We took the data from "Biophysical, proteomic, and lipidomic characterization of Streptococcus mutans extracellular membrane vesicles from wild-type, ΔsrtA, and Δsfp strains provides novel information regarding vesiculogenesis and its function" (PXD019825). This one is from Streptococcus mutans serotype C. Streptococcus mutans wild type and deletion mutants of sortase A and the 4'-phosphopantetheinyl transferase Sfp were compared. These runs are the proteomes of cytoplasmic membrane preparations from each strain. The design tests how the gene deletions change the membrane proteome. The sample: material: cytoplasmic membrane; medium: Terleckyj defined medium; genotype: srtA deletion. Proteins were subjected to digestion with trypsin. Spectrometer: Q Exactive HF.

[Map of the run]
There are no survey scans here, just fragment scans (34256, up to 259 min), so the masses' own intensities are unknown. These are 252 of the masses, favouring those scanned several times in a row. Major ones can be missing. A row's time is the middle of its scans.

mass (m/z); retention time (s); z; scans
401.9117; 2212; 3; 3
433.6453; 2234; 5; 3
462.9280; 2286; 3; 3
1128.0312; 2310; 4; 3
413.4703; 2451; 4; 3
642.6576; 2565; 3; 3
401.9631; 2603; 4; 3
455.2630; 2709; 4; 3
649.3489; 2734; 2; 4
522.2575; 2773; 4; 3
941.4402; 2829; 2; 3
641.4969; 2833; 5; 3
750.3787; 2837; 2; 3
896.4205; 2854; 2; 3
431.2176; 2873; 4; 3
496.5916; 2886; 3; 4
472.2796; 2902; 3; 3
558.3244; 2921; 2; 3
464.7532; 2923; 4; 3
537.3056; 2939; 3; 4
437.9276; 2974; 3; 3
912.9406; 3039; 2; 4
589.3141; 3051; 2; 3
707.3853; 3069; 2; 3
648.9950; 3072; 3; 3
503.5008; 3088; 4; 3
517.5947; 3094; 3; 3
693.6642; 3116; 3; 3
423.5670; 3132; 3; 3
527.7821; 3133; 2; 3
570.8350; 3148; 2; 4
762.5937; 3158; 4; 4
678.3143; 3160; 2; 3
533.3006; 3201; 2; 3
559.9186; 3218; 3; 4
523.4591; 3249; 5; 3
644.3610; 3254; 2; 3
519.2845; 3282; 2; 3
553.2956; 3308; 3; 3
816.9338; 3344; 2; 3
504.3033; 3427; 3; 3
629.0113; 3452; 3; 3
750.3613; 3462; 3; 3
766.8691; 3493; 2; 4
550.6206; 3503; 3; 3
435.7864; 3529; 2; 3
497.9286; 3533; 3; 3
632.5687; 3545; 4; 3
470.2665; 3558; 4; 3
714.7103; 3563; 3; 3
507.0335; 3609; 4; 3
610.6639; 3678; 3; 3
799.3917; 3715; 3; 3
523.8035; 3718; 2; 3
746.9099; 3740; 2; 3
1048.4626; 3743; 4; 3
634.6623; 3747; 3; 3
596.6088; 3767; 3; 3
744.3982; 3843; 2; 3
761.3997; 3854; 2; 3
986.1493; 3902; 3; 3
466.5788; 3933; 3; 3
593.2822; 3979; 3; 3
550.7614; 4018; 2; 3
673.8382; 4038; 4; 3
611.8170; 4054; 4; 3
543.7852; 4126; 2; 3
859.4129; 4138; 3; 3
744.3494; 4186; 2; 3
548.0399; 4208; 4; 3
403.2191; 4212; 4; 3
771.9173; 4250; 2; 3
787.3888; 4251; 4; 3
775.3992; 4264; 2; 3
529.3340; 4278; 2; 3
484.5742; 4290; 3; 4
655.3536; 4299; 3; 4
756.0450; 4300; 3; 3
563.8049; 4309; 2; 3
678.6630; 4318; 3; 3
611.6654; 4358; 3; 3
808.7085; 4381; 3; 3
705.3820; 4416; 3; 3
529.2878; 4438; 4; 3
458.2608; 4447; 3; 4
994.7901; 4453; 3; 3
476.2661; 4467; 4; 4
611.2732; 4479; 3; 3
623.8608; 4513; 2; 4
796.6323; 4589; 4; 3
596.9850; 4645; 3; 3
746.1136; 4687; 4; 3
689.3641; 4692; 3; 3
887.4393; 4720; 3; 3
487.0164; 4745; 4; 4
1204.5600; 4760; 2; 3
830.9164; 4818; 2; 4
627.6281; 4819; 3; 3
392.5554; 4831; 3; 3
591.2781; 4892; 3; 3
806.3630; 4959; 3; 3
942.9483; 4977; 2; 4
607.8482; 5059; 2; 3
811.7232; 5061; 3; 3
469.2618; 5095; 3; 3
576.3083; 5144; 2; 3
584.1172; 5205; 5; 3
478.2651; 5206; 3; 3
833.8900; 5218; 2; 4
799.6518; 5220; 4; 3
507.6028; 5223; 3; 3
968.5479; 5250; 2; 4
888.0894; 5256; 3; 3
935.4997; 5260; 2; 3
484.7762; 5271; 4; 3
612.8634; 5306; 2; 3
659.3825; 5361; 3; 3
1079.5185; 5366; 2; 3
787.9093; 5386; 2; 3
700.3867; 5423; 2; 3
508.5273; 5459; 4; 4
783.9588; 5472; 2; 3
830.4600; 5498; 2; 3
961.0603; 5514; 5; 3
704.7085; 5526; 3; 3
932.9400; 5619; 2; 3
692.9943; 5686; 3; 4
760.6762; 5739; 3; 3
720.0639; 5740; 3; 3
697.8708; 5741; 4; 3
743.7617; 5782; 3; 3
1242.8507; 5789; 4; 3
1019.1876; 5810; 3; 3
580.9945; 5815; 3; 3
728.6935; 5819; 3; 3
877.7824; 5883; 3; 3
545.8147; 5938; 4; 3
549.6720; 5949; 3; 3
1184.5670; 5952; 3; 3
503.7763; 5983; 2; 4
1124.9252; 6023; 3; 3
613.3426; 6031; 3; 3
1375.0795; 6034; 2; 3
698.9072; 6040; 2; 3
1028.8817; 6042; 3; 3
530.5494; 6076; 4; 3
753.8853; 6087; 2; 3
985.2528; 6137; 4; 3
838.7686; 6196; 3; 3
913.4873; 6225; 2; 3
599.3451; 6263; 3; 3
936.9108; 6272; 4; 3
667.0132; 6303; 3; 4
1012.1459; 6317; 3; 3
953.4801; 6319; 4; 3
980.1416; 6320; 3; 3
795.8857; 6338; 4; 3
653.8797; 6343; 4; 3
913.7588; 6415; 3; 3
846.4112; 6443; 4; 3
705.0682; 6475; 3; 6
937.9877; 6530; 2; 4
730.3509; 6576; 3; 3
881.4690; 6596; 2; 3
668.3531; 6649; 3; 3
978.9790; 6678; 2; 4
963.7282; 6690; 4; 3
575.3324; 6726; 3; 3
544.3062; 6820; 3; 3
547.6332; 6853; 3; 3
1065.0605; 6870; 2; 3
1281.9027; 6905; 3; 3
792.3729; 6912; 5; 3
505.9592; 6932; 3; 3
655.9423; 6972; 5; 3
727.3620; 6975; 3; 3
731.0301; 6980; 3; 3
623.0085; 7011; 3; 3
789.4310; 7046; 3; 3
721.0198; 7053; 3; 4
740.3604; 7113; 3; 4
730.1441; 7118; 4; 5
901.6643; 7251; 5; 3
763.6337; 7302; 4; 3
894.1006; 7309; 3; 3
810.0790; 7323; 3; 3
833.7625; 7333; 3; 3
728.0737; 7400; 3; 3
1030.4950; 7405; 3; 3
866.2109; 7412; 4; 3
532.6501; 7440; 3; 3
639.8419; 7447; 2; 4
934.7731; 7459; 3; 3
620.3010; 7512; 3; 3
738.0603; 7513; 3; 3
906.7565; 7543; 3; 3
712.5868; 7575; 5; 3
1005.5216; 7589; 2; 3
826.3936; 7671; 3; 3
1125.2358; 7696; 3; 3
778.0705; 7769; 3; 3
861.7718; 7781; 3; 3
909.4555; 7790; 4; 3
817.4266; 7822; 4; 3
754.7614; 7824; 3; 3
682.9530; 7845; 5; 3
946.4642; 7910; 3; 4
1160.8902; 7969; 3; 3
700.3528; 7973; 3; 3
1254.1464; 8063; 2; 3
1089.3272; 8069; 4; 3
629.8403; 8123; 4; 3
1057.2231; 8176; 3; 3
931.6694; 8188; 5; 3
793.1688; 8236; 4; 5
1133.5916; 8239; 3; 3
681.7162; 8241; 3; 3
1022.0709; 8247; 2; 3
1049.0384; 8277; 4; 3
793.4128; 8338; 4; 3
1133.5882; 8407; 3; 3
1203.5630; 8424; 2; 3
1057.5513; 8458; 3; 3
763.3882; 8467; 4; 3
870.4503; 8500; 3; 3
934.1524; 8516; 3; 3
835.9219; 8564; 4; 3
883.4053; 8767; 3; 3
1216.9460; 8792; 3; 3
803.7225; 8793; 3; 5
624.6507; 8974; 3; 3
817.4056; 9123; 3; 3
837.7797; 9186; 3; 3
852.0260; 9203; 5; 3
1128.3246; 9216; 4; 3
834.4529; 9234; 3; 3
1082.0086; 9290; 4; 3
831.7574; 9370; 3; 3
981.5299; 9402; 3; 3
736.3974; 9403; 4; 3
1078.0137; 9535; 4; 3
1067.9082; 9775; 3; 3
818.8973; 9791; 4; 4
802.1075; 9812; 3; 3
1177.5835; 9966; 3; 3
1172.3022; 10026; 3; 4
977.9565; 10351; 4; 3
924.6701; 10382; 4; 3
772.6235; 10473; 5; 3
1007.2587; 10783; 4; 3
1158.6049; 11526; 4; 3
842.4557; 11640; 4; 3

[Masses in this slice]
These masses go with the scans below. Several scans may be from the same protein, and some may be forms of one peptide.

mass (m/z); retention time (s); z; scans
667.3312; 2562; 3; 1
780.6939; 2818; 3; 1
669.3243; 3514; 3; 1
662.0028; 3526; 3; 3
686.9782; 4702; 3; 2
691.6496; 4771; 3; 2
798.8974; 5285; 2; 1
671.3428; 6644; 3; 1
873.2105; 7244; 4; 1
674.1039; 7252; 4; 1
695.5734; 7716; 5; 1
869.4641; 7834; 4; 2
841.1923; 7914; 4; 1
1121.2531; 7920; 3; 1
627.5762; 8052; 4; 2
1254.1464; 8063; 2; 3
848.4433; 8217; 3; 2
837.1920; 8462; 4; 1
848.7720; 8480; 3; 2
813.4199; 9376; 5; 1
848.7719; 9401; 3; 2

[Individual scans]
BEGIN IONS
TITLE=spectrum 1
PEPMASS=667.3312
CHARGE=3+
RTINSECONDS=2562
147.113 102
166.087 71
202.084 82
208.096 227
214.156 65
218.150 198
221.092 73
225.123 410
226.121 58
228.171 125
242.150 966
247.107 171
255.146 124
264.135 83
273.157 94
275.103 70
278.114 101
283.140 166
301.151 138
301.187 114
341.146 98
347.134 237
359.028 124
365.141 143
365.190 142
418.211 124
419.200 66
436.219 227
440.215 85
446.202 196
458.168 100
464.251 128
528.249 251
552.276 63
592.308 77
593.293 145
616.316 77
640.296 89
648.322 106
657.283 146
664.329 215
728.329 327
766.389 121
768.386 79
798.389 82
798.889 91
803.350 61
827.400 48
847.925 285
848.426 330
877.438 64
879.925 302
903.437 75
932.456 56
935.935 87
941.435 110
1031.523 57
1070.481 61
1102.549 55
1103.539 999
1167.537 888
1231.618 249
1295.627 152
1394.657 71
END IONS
Marked peaks: y1 (147.113), int. GGS (202.084), a2 (214.156), y2 (218.150), b2-NH3 (225.123), b2 (242.150), int. YGG (278.114), int. GGSV (301.151), y3-CH4SO (301.187), int. PEN (341.146), y3 (365.190), int. PENV (440.215), y4-CH4SO (464.251), y4 (528.249), y5-CH4SO (593.293), y11-CH4SO^2+ (616.316), int. PENVAE (640.296), y11^2+ (648.322), y5 (657.283), y6-CH4SO (664.329), y6 (728.329), y15-CH4SO^2+ (766.389), y15^2+ (798.389), y15^2+ M+1 (798.889), y7 (827.400), y16-CH4SO^2+ (847.925), y16-CH4SO^2+ M+1 (848.426), y8-CH4SO (877.438), y16^2+ (879.925), y8 (941.435), y9 (1070.481), y10-CH4SO (1103.539), y10 (1167.537), y11 (1295.627)
Putative peptide: IQYGGSVKPENVAEYM(+15.99)AK
Conf.: very high, 99%

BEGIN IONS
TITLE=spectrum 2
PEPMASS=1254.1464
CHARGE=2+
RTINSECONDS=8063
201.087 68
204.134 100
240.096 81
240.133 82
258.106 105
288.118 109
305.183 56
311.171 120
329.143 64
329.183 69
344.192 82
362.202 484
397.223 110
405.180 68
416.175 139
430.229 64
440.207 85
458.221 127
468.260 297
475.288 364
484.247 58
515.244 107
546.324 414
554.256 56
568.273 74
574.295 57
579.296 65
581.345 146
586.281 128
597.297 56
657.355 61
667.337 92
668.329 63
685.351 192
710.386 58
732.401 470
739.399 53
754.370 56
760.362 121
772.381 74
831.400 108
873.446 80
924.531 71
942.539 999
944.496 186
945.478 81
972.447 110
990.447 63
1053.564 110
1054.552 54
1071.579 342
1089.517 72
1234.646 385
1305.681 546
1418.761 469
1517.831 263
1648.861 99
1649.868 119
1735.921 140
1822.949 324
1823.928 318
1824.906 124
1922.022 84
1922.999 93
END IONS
Marked peaks: int. AE (201.087), y2 (204.134), int. EQ-H2O (240.096), b3-H2O (240.133), int. EQ (258.106), int. SAE (288.118), y3 (305.183), b4-H2O (311.171), int. AEQ (329.143), b4 (329.183), y4-H2O (344.192), y4 (362.202), int. PIW (397.223), int. VSSM (405.180), int. SAEQ (416.175), a5 (430.229), b5-H2O (440.207), b5 (458.221), int. PIWA (468.260), y5 (475.288), y6 (546.324), b6-H2O (568.273), int. PIWAI (581.345), b6 (586.281), a7 (657.355), b7-H2O (667.337), b7-NH3 (668.329), b7 (685.351), y7 (732.401), b8-H2O (754.370), b8 (772.381), y9-H2O (924.531), y9 (942.539), b10-H2O (972.447), b10 (990.447), y10-H2O (1053.564), y10-NH3 (1054.552), y10 (1071.579), b11 (1089.517), y11 (1234.646), y12 (1305.681), y13 (1418.761), y14 (1517.831), y15 (1648.861), y15 M+1 (1649.868), y16 (1735.921), y17 (1822.949), y18 (1922.022)
Putative peptide: GLSAEQVSSMVIAYEPIWAIGTGK
Conf.: very high, 99%

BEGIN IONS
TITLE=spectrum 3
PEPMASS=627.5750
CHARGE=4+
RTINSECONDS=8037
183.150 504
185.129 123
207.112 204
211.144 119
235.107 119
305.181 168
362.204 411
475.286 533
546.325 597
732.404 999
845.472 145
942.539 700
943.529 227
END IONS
Same neutral mass as scan 2, at another charge and at about the same time. Recurring here: that scan's y3, y4, y5, y6, y7 and y9.
Marked peaks: int. PI-CO (183.150), int. IA (185.129), int. AY-CO (207.112), int. PI (211.144), int. AY (235.107), y3 (305.181), y4 (362.204), y5 (475.286), y6 (546.325), y7 (732.404), y9 (942.539)
Putative peptide: GLSAEQVSSMVIAYEPIWAIGTGK
Conf.: high, 90%

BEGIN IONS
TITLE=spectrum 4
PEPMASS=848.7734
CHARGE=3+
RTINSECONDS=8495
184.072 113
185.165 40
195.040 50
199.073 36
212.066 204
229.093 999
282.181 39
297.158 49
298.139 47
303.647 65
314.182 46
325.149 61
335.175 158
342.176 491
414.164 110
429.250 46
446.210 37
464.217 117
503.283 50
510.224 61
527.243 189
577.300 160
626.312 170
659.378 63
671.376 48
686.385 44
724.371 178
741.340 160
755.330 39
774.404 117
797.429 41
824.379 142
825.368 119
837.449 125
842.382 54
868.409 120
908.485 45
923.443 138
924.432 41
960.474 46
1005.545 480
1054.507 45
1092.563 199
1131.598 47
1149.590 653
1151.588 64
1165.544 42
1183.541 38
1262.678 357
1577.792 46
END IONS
Marked peaks: b2-NH3 (212.066), b2 (229.093), int. PAL (282.181), a3 (314.182), b3-NH3 (325.149), y3 (335.175), b3 (342.176), int. PSNN(+0.98) (414.164), int. PALF (429.250), y4-H2O (446.210), y4 (464.217), y9^2+ (503.283), int. PSNN(+0.98)L (527.243), y5 (577.300), int. PSNN(+0.98)LV (626.312), int. PALFLE (671.376), y6 (724.371), b7 (755.330), y7 (837.449), b8 (868.409), y8 (908.485), y9 (1005.545), y10 (1092.563), y11-H2O (1131.598), y11 (1149.590), b11-H2O (1165.544), b11 (1183.541), y12 (1262.678)
Putative peptide: NNIPSNN(+0.98)LVDTVIGSPALFLEGMK
Conf.: low, 45%
Other possibilities: NNIPSN(+0.98)NLVDTVIGSPALFLEGMK (low, 45%)
The fragments leave the site open.

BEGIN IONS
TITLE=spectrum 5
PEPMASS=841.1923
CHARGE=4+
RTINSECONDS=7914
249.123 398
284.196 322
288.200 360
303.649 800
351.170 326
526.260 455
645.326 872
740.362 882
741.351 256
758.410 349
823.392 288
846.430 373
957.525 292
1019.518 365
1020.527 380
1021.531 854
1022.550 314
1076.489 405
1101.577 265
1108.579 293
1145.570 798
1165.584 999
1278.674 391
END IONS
Marked peaks: a2 (249.123), y3 (351.170), int. PSNNL (526.260), y6 (740.362), y9 (1021.531), y10 (1108.579), y11 (1165.584), y12 (1278.674)
Putative peptide: EFIDAVKNNIPSNNLVDTVIGSPALFLEGM(+15.99)K
Conf.: low, 60%

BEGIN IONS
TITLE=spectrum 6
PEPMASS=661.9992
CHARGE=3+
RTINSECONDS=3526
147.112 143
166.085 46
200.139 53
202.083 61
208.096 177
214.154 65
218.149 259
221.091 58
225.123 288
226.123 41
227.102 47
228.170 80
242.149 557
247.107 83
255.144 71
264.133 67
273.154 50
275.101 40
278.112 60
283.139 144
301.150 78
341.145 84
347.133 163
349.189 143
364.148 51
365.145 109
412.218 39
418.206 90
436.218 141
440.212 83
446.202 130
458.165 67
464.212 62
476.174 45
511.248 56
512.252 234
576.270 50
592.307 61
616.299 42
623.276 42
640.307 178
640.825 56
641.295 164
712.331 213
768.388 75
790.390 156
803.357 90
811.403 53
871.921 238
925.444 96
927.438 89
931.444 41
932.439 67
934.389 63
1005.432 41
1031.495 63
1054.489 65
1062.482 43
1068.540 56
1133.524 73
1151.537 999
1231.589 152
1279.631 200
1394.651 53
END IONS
Compared with scan 1, this peptide measures about 16.00 Da lighter. The peaks in common include scan 1's b2, y1 and y2. Moved by the same mass: scan 1's y3 to 349.189, y4 to 512.252, y5 to 641.295, y6 to 712.331, y7 to 811.403.
Marked peaks: y1 (147.112), y2-H2O (200.139), int. GGS (202.083), a2 (214.154), y2 (218.149), int. YG (221.091), b2-NH3 (225.123), int. PE (227.102), int. VK (228.170), b2 (242.149), int. YGG (278.112), int. GGSV (301.150), int. PEN (341.145), y3 (349.189), int. AEY (364.148), int. YGGS (365.145), int. PENV (440.212), int. PENVA (511.248), y4 (512.252), y10^2+ (576.270), y5 (641.295), y6 (712.331), y15^2+ (790.390), y7 (811.403), y16^2+ (871.921), y8 (925.444), y17-NH3^2+ (927.438), y9 (1054.489), y10-H2O (1133.524), y10 (1151.537), y11 (1279.631)
Putative peptide: IQYGGSVKPENVAEYMAK
Conf.: very high, 99%

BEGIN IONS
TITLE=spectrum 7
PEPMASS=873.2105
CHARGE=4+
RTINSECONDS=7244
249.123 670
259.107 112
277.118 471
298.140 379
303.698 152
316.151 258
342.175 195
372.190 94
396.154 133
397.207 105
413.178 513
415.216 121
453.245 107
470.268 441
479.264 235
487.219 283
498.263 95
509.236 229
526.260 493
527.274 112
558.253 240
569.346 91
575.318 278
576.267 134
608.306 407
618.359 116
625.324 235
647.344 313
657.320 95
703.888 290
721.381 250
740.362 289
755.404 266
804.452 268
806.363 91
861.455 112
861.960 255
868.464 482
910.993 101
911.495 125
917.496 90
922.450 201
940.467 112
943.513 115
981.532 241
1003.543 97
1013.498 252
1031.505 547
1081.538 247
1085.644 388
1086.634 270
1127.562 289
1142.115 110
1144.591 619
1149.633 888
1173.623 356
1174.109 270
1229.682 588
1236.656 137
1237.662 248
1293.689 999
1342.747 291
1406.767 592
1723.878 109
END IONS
Marked peaks: a2 (249.123), b2-H2O (259.107), b2 (277.118), int. VDT-H2O (298.140), int. VDT (316.151), int. NNI (342.175), b3-H2O (372.190), int. PSNN (413.178), int. VDTV (415.216), int. KNNI (470.268), y4 (479.264), b4-H2O (487.219), int. PSNNL (526.260), b5-H2O (558.253), y10^2+ (575.318), b5 (576.267), y5 (608.306), y12^2+ (647.344), b6-H2O (657.320), y13^2+ (703.888), y6 (721.381), y16^2+ (861.455), y7 (868.464), y17^2+ (910.993), y17^2+ M+1 (911.495), y8 (981.532), b9-H2O (1013.498), b9 (1031.505), b10-NH3 (1127.562), b10 (1144.591), y10 (1149.633), y22^2+ (1173.623), y12-CH4SO (1229.682), y11 (1236.656), y12 (1293.689), y13 (1406.767)
Putative peptide: EFIDAVKNNIPSNNLVDTVIGSPALFLEGM(+15.99)KK
Conf.: high, 90%

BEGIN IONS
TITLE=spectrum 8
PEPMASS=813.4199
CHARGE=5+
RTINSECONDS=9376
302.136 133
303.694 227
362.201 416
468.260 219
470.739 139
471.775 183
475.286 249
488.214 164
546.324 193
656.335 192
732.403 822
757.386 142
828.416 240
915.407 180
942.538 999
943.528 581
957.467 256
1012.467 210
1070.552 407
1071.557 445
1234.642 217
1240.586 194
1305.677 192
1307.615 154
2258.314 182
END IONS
Relative to scan 2, the neutral mass is about 1555.78 Da heavier. The peaks in common include that scan's y4, y5, y6, y7, y9, y11 and y12.
Marked peaks: b3 (302.136), y4 (362.201), int. PIWA (468.260), y9^2+ (471.775), y5 (475.286), b4 (488.214), y6 (546.324), y7 (732.403), b8 (915.407), y9 (942.538), b20^2+ (1071.557), y11 (1234.642), y12 (1305.677)
Putative peptide: TAEWIEGQITADLKGLSAEQVSSMVIAYEPIWAIGTGK
Conf.: high, 90%

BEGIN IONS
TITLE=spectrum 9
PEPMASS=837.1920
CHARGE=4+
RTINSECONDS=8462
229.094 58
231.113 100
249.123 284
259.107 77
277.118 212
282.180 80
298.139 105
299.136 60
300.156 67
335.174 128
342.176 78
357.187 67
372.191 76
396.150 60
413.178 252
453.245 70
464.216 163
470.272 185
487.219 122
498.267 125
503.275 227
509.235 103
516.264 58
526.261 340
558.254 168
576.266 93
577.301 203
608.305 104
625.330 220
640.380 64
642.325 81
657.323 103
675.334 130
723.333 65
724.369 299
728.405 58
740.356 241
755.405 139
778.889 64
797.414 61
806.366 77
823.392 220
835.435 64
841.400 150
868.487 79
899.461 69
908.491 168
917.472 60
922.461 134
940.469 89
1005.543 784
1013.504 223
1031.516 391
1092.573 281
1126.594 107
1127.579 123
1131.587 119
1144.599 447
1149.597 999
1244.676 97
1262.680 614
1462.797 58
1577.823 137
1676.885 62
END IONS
Compared with scan 7, this peptide measures about 144.07 Da lighter. Shared peaks include that scan's b2, b5, b9 and b10. Moved by the same mass, divided by the ion's charge: that scan's y6 to 577.301 (y5 here), y10 to 1005.543 (y9 here), y10^2+ to 503.275 (y9^2+ here), y11 to 1092.573 (y10 here), y12 to 1149.597 (y11 here).
Marked peaks: int. NN (229.094), a2 (249.123), b2-H2O (259.107), b2 (277.118), int. PAL (282.180), int. PSN (299.136), int. IDA (300.156), y3 (335.174), int. NNI (342.176), int. KNN (357.187), b3-H2O (372.191), int. PSNN (413.178), y4 (464.216), int. KNNI (470.272), b4-H2O (487.219), y9^2+ (503.275), b9^2+ (516.264), int. PSNNL (526.261), b5-H2O (558.254), b5 (576.266), y5 (577.301), int. PSNNLV (625.330), b6-H2O (657.323), b6 (675.334), y6 (724.369), b14^2+ (778.889), b15^2+ (835.435), b8-H2O (899.461), y8 (908.491), b8 (917.472), y9 (1005.543), b9-H2O (1013.504), b9 (1031.516), y10 (1092.573), b10-H2O (1126.594), b21^2+ (1127.579), y11-H2O (1131.587), b10 (1144.599), y11 (1149.597), y12-H2O (1244.676), y12 (1262.680), y14 (1462.797), y15 (1577.823), y16 (1676.885)
Putative peptide: EFIDAVKNNIPSNNLVDTVIGSPALFLEGMK
Conf.: very high, 99%

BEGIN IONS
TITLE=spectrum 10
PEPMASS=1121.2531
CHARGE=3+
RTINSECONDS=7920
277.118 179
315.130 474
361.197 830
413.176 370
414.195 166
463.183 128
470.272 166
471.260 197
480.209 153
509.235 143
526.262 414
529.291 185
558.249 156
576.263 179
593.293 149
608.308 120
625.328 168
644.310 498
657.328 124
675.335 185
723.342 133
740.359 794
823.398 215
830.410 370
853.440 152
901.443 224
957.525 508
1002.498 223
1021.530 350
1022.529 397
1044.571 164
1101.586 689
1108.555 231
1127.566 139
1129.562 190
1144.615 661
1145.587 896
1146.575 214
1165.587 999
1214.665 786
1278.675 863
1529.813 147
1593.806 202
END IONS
Against scan 9, this peptide measures about 16.00 Da heavier. Recurring here: that scan's b2, b5 and b6. Moved by the same mass: scan 9's y4 to 480.209, y5 to 593.293, y6 to 740.359, y9 to 1021.530, y10 to 1108.555.
Marked peaks: b2 (277.118), int. PSNN (413.176), y4-NH3 (463.183), int. KNNI (470.272), y4 (480.209), int. PSNNL (526.262), y5-CH4SO (529.291), b5-H2O (558.249), b5 (576.263), y5 (593.293), int. PSNNLV (625.328), b6-H2O (657.328), b6 (675.335), y6-NH3 (723.342), y6 (740.359), y7 (853.440), y9 (1021.530), y9 M+1 (1022.529), y10-CH4SO (1044.571), y11-CH4SO (1101.586), y10 (1108.555), b10-NH3 (1127.566), y11 (1165.587), y12-CH4SO (1214.665), y12 (1278.675), y15-CH4SO (1529.813), y15 (1593.806)
Putative peptide: EFIDAVKNNIPSNNLVDTVIGSPALFLEGM(+15.99)K
Conf.: high, 90%

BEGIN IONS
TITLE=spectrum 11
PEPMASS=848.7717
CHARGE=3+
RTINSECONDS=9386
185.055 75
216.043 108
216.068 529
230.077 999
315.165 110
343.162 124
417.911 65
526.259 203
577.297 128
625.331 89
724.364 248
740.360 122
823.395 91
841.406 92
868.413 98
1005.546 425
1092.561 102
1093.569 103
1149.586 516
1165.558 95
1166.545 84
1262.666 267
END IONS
Marked peaks: b2 (230.077), a3 (315.165), b3 (343.162), int. PSNNL (526.259), y5 (577.297), y6 (724.364), b8 (868.413), y9 (1005.546), y10 (1092.561), y10 M+1 (1093.569), y11 (1149.586), b11-H2O (1165.558), b11-NH3 (1166.545), y12 (1262.666)
Putative peptide: NN(+0.98)IPSNNLVDTVIGSPALFLEGMK
Conf.: low, 50%
Other possibilities: N(+0.98)NIPSNNLVDTVIGSPALFLEGMK (low, 40%)
The fragments leave the site open.

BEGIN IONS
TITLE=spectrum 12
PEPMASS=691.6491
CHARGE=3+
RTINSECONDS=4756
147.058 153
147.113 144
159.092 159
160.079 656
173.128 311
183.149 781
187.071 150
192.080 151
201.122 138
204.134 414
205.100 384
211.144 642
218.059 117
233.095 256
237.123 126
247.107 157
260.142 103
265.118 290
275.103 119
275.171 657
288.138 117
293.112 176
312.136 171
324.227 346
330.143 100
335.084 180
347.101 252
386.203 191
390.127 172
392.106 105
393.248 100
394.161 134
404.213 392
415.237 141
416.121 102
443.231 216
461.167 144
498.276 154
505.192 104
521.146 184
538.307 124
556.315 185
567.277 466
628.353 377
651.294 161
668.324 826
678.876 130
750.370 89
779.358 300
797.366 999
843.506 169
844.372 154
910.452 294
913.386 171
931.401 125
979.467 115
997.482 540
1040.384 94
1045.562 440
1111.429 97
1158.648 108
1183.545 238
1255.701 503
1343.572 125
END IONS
Marked peaks: y1 (147.113), int. SL-CO (173.128), int. PI-CO (183.149), int. GE (187.071), int. SL (201.122), y2 (204.134), a2 (205.100), int. PI (211.144), int. C(+57.02)G (218.059), b2 (233.095), int. TY-CO (237.123), int. TY-H2O (247.107), int. LC(+71.04)-CO (260.142), int. TY (265.118), int. YE-H2O (275.103), y3 (275.171), int. LC(+71.04) (288.138), int. YE (293.112), b3-H2O (312.136), int. PIL (324.227), b3 (330.143), int. C(+71.04)C(+57.02) (335.084), int. C(+57.02)GE (347.101), y4-H2O (386.203), int. C(+71.04)C(+57.02)G (392.106), int. ETY (394.161), y4 (404.213), a4 (415.237), b4 (443.231), int. PILC(+71.04) (498.276), int. LC(+71.04)C(+57.02)G (505.192), int. C(+71.04)C(+57.02)GE (521.146), b5-H2O (538.307), b5 (556.315), y5 (567.277), y6-NH3 (651.294), y6 (668.324), y7-H2O (779.358), y7 (797.366), y8 (910.452), y9-H2O (979.467), y9 (997.482), y11 (1183.545), y12 (1343.572)
Putative peptide: MTPILC(+71.04)C(+57.02)GESLETYEAGK
Conf.: high, 90%

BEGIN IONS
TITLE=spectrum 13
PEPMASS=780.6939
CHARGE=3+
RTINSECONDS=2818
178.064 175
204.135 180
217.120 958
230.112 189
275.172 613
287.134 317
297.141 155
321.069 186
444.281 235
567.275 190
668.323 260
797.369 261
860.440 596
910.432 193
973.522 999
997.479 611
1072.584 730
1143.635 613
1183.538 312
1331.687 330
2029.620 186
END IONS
Against scan 12, this peptide measures about 267.13 Da heavier. The peaks in common include scan 12's y2, y3, y5, y6, y7 and y11.
Marked peaks: y2 (204.135), y3 (275.172), b5-H2O^2+ (297.141), y5 (567.275), y6 (668.323), y7 (797.369), b8 (997.479), y11 (1183.538)
Putative peptide: HKM(+15.99)TPILC(+57.02)C(+57.02)GESLETYEAGK
Conf.: high, 90%
Likely interfering peptide: TQGMAVITSNNPSLK [z=2] - b2 (230.112), b3 (287.134), y4 (444.281), y8 (860.440), y9 (973.522), y11 (1143.635), y13 (1331.687)

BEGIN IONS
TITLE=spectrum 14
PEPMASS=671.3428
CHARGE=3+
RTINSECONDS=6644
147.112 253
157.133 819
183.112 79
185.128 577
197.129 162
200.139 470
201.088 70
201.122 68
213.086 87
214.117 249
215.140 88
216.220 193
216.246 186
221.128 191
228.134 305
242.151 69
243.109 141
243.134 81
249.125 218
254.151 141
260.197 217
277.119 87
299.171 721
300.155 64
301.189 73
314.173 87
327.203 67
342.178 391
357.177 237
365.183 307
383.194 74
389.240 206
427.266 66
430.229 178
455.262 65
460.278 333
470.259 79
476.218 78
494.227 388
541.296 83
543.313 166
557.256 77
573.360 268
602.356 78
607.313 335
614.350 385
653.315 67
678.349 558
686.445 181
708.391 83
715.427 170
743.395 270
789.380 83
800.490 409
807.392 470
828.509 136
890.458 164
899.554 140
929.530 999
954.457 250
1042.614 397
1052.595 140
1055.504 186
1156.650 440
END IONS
Marked peaks: y1 (147.112), y2-H2O (200.139), y2-NH3 (201.122), b2 (214.117), y3-CH4SO (301.189), int. EAI (314.173), b3 (342.178), y3 (365.183), a4 (427.266), y4-CH4SO (430.229), b4 (455.262), y4-H2O (476.218), y4 (494.227), y5-CH4SO (543.313), y5 (607.313), y6-CH4SO (614.350), y6 (678.349), y7-CH4SO (743.395), y7-H2O (789.380), y7 (807.392), y16-H2O^2+ (890.458), y8 (954.457), y9 (1055.504)
Putative peptide: VNQIGTLTETFEAIEM(+15.99)AK isolated at M+1
Conf.: high, 90%
Likely interfering peptide: ALNIENIIAEIK [z=2] - b2 (185.128), y2 (260.197), b3 (299.171), y3 (389.240), y4 (460.278), b5 (541.296), y5 (573.360), y6 (686.445), y7 (800.490), y8 (929.530), y9 (1042.614), y10 (1156.650)

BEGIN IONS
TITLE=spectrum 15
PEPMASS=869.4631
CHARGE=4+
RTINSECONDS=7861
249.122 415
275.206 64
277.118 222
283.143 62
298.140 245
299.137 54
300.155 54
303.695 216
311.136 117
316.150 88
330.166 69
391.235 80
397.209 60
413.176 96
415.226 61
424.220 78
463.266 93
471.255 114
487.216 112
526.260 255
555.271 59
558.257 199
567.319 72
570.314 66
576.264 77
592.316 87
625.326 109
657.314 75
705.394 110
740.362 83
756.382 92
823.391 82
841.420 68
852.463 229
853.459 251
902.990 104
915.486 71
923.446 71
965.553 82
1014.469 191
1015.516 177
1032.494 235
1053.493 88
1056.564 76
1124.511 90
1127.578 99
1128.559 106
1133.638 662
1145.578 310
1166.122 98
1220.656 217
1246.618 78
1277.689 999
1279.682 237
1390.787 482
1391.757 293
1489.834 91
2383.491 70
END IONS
Marked peaks: a2 (249.122), y2 (275.206), b2 (277.118), int. VDT-H2O (298.140), int. IDA (300.155), int. VDT (316.150), int. PSNN (413.176), y4 (463.266), int. KNN(+0.98)I (471.255), b4-H2O (487.216), int. PSNNL (526.260), b5-H2O (558.257), y10^2+ (567.319), b5 (576.264), y5 (592.316), int. PSNNLV (625.326), b6-H2O (657.314), y6 (705.394), y7 (852.463), y16^2+ (853.459), y17^2+ (902.990), y8 (965.553), b9-H2O (1014.469), b9 (1032.494), b10-H2O (1127.578), b10-NH3 (1128.559), y10 (1133.638), b10 (1145.578), y11 (1220.656), b24-H2O^2+ (1246.618), y12 (1277.689), y24^2+ (1279.682), y13 (1390.787), y26-H2O^2+ (1391.757), y14 (1489.834)
Putative peptide: EFIDAVKNN(+0.98)IPSNNLVDTVIGSPALFLEGMKK
Conf.: moderate, 70%
Other possibilities: EFIDAVKN(+0.98)NIPSNNLVDTVIGSPALFLEGMKK (very low, 30%)
The fragments leave the site open.

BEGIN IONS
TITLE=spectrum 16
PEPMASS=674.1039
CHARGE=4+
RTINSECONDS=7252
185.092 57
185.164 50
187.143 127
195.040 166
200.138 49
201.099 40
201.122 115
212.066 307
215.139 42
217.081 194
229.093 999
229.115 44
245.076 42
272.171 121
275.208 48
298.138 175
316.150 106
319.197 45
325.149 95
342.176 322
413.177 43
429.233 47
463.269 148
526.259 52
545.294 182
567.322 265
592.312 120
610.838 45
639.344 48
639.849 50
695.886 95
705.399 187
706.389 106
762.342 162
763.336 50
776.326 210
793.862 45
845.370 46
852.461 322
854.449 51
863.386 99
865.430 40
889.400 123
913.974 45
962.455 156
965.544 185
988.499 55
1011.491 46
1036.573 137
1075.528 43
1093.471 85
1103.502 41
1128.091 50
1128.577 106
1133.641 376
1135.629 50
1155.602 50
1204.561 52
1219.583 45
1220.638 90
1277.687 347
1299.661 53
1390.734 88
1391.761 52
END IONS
Marked peaks: nothing assigned
Putative peptide: no reliable match

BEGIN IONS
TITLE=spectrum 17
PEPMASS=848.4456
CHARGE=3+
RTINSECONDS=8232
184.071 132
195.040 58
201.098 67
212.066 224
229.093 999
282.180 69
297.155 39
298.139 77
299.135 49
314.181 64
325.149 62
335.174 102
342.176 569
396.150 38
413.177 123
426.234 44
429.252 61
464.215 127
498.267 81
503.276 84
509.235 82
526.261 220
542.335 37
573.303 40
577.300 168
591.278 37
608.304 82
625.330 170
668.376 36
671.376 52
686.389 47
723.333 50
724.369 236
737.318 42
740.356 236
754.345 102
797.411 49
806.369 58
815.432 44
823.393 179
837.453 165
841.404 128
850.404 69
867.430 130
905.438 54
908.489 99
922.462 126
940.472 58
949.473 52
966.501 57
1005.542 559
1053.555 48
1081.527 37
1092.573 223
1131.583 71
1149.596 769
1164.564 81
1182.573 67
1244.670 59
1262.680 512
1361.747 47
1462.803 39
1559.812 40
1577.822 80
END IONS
Relative to scan 9, the neutral mass is about 802.42 Da lighter. Shared peaks include that scan's y8, y9, y9^2+, y10, y11, y12, y14 and y15. Shifted by that mass: that scan's b9 to 229.093 (b2 here), b10 to 342.176 (b3 here).
Marked peaks: a2 (201.098), b2-NH3 (212.066), b2 (229.093), int. PAL (282.180), int. PSN (299.135), a3 (314.181), b3-NH3 (325.149), y3 (335.174), b3 (342.176), int. PSNN (413.177), int. PALF (429.252), y4 (464.215), a5 (498.267), y9^2+ (503.276), b5-NH3 (509.235), b5 (526.261), int. PALFL (542.335), y5 (577.300), int. PSNNLV (625.330), int. PALFLE (671.376), y6 (724.369), b7-NH3 (737.318), b7 (754.345), y7 (837.453), b8-NH3 (850.404), b8 (867.430), y8 (908.489), b9-NH3 (949.473), b9 (966.501), y9 (1005.542), b10 (1081.527), y10 (1092.573), y11-H2O (1131.583), y11 (1149.596), b11-H2O (1164.564), b11 (1182.573), y12-H2O (1244.670), y12 (1262.680), y13 (1361.747), y14 (1462.803), y15-H2O (1559.812), y15 (1577.822)
Putative peptide: NNIPSNNLVDTVIGSPALFLEGMK
Conf.: very high, 99%

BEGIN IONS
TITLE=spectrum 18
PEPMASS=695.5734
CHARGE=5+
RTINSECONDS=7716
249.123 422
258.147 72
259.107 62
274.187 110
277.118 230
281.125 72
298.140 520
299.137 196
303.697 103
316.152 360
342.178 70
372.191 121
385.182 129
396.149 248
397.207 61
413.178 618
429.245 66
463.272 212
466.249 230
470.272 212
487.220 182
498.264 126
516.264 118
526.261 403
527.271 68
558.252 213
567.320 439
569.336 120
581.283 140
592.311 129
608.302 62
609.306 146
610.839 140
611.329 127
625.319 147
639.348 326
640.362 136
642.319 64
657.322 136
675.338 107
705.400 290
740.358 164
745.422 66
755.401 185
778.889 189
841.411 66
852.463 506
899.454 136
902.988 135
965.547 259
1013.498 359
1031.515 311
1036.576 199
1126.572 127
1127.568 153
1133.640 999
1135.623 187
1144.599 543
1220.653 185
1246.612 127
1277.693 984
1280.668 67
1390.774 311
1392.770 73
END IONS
Compared with scan 7, the neutral mass is about 15.98 Da lighter. The peaks in common include scan 7's b2, b9 and b10. Shifted by that mass: scan 7's y4 to 463.272, y5 to 592.311, y6 to 705.400, y7 to 852.463, y8 to 965.547.
Marked peaks: a2 (249.123), int. IGS (258.147), b2-H2O (259.107), b2 (277.118), int. PSN-H2O (281.125), int. VDT-H2O (298.140), int. PSN (299.137), int. VDT (316.152), int. NNI (342.178), b3-H2O (372.191), int. PSNN (413.178), y4 (463.272), int. KNNI (470.272), b4-H2O (487.220), b9^2+ (516.264), int. PSNNL (526.261), b5-H2O (558.252), y10^2+ (567.320), y5 (592.311), y11^2+ (610.839), y12^2+ (639.348), b6-H2O (657.322), b6 (675.338), y6 (705.400), y14^2+ (745.422), b14^2+ (778.889), y7 (852.463), b8-H2O (899.454), y17^2+ (902.988), y8 (965.547), b9-H2O (1013.498), b9 (1031.515), y9 (1036.576), y10 (1133.640), b10 (1144.599), y11 (1220.653), y12 (1277.693), y13 (1390.774)
Putative peptide: EFIDAVKNNIPSNNLVDTVIGSPALFLEGMKK
Conf.: very high, 99%

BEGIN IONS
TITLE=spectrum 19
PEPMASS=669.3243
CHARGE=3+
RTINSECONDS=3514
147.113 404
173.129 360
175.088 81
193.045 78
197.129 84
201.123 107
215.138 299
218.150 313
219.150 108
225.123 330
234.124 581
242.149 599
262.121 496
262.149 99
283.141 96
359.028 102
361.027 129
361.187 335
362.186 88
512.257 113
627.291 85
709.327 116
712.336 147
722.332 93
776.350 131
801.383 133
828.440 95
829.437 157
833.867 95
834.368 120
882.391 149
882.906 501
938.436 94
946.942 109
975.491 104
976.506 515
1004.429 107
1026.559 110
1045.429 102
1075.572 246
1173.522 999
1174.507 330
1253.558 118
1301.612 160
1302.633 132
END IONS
Against scan 6, the neutral mass is about 21.98 Da heavier. Recurring here: that scan's b2, y1, y2, y4 and y6. Shifted by that mass, divided by the ion's charge: that scan's y10 to 1173.522, y11 to 1301.612, y15^2+ to 801.383, y16^2+ to 882.906.
Marked peaks: y1 (147.113), y2-NH3 (201.123), y2 (218.150), b2-NH3 (225.123), b2 (242.149), y4 (512.257), y6 (712.336), y15^2+ (801.383), y16^2+ (882.906), y17-NH3^2+ (938.436), y17^2+ (946.942), y10 (1173.522), y11 (1301.612)
Putative peptide: IQYGGSVKPENVAEYMAK, carrying a sodium ion in place of a proton (+21.982 Da) at an undetermined site
Conf.: high, 90%

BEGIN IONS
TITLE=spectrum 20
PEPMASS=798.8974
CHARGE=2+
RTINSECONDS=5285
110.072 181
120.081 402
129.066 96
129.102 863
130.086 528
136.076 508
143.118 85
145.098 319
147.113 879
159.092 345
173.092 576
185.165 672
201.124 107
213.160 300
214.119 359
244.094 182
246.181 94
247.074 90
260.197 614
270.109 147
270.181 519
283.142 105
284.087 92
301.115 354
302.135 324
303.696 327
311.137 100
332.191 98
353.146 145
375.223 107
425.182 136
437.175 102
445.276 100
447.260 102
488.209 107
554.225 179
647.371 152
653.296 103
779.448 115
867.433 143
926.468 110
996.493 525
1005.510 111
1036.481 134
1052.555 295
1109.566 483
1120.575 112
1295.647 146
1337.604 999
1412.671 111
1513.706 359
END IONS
Marked peaks: y1-H2O (129.102), y1-NH3 (130.086), a2 (145.098), y1 (147.113), W immonium (159.092), b2 (173.092), y2 (260.197), b3 (302.135), y3 (375.223), b4 (488.209), y9 (996.493), y10 (1109.566), y11 (1295.647), b12 (1337.604)
Putative peptide: TAEWIEGQITADLK and a sodium ion in place of a proton (+21.982 Da), position not fixed by the fragments
Conf.: high, 90%

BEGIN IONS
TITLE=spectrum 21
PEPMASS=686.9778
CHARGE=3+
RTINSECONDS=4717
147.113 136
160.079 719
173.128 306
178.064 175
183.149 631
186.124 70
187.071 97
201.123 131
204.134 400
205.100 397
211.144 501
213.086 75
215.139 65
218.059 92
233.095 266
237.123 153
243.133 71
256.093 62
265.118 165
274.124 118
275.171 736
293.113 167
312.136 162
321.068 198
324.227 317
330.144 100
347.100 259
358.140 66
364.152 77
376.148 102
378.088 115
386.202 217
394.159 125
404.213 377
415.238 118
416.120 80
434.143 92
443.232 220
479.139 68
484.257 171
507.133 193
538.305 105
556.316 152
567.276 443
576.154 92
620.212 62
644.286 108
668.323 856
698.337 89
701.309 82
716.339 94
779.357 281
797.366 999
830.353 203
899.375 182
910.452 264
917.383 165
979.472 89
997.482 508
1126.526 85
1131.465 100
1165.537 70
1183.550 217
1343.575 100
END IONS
Against scan 12, the neutral mass is about 14.01 Da lighter. Recurring here: that scan's y4, y5, y6, y7, y8, y9, y11 and y12.
Marked peaks: y1 (147.113), int. SL-CO (173.128), int. PI-CO (183.149), y2-H2O (186.124), int. GE (187.071), int. SL (201.123), y2 (204.134), a2 (205.100), int. PI (211.144), int. LE-CO (215.139), int. C(+57.02)G (218.059), b2 (233.095), int. TY-CO (237.123), int. LE (243.133), int. TY (265.118), int. LC(+57.02) (274.124), y3 (275.171), int. YE (293.113), b3-H2O (312.136), int. C(+57.02)C(+57.02) (321.068), int. PIL (324.227), b3 (330.144), int. C(+57.02)GE (347.100), int. YEA (364.152), int. ETY-H2O (376.148), int. C(+57.02)C(+57.02)G (378.088), y4-H2O (386.202), int. ETY (394.159), y4 (404.213), a4 (415.238), b4 (443.232), int. PILC(+57.02) (484.257), int. C(+57.02)C(+57.02)GE (507.133), b5-H2O (538.305), b5 (556.316), y5 (567.276), int. PILC(+57.02)C(+57.02) (644.286), y6 (668.323), b6-H2O (698.337), int. PILC(+57.02)C(+57.02)G (701.309), b6 (716.339), y7-H2O (779.357), y7 (797.366), y8 (910.452), y9-H2O (979.472), y9 (997.482), y10 (1126.526), b10-H2O (1131.465), y11-H2O (1165.537), y11 (1183.550), y12 (1343.575)
Putative peptide: MTPILC(+57.02)C(+57.02)GESLETYEAGK
Conf.: very high, 99%

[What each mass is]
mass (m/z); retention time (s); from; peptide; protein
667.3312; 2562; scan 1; IQYGGSVKPENVAEYM(+15.99)AK; tpiA
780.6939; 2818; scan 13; HKM(+15.99)TPILC(+57.02)C(+57.02)GESLETYEAGK; tpiA
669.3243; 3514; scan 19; IQYGGSVKPENVAEYMAK and a sodium ion in place of a proton (+21.982 Da), position not fixed by the fragments; tpiA
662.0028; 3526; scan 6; IQYGGSVKPENVAEYMAK; tpiA
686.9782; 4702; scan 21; MTPILC(+57.02)C(+57.02)GESLETYEAGK; tpiA
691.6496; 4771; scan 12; MTPILC(+71.04)C(+57.02)GESLETYEAGK; tpiA
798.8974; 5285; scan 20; TAEWIEGQITADLK and a sodium ion in place of a proton (+21.982 Da), position not fixed by the fragments; tpiA
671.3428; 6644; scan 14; VNQIGTLTETFEAIEM(+15.99)AK isolated at M+1; eno
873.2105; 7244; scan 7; EFIDAVKNNIPSNNLVDTVIGSPALFLEGM(+15.99)KK; tpiA
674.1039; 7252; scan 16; no label; -
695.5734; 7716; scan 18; EFIDAVKNNIPSNNLVDTVIGSPALFLEGMKK; tpiA
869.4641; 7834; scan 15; EFIDAVKNN(+0.98)IPSNNLVDTVIGSPALFLEGMKK (site uncertain); tpiA
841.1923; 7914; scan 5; EFIDAVKNNIPSNNLVDTVIGSPALFLEGM(+15.99)K (uncertain); tpiA, if the peptide is right
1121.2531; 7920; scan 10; EFIDAVKNNIPSNNLVDTVIGSPALFLEGM(+15.99)K; tpiA
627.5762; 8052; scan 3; GLSAEQVSSMVIAYEPIWAIGTGK; tpiA
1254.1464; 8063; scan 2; GLSAEQVSSMVIAYEPIWAIGTGK; tpiA
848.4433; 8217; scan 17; NNIPSNNLVDTVIGSPALFLEGMK; tpiA
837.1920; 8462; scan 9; EFIDAVKNNIPSNNLVDTVIGSPALFLEGMK; tpiA
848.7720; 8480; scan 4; NNIPSNN(+0.98)LVDTVIGSPALFLEGMK (site uncertain); tpiA
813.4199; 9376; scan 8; TAEWIEGQITADLKGLSAEQVSSMVIAYEPIWAIGTGK; tpiA
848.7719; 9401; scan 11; NN(+0.98)IPSNNLVDTVIGSPALFLEGMK (site uncertain); tpiA

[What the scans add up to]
- Scans 1, 2, 3, 4, 6, 7, 8, 9, 10, 11, 12, 13, 15, 17, 18, 19, 20 and 21: 9 peptides of Triosephosphate isomerase (tpiA, P72484). These scans cover residues 22-53, 120-177 and 209-226 of its 252 residues. Scan 5 may belong here too.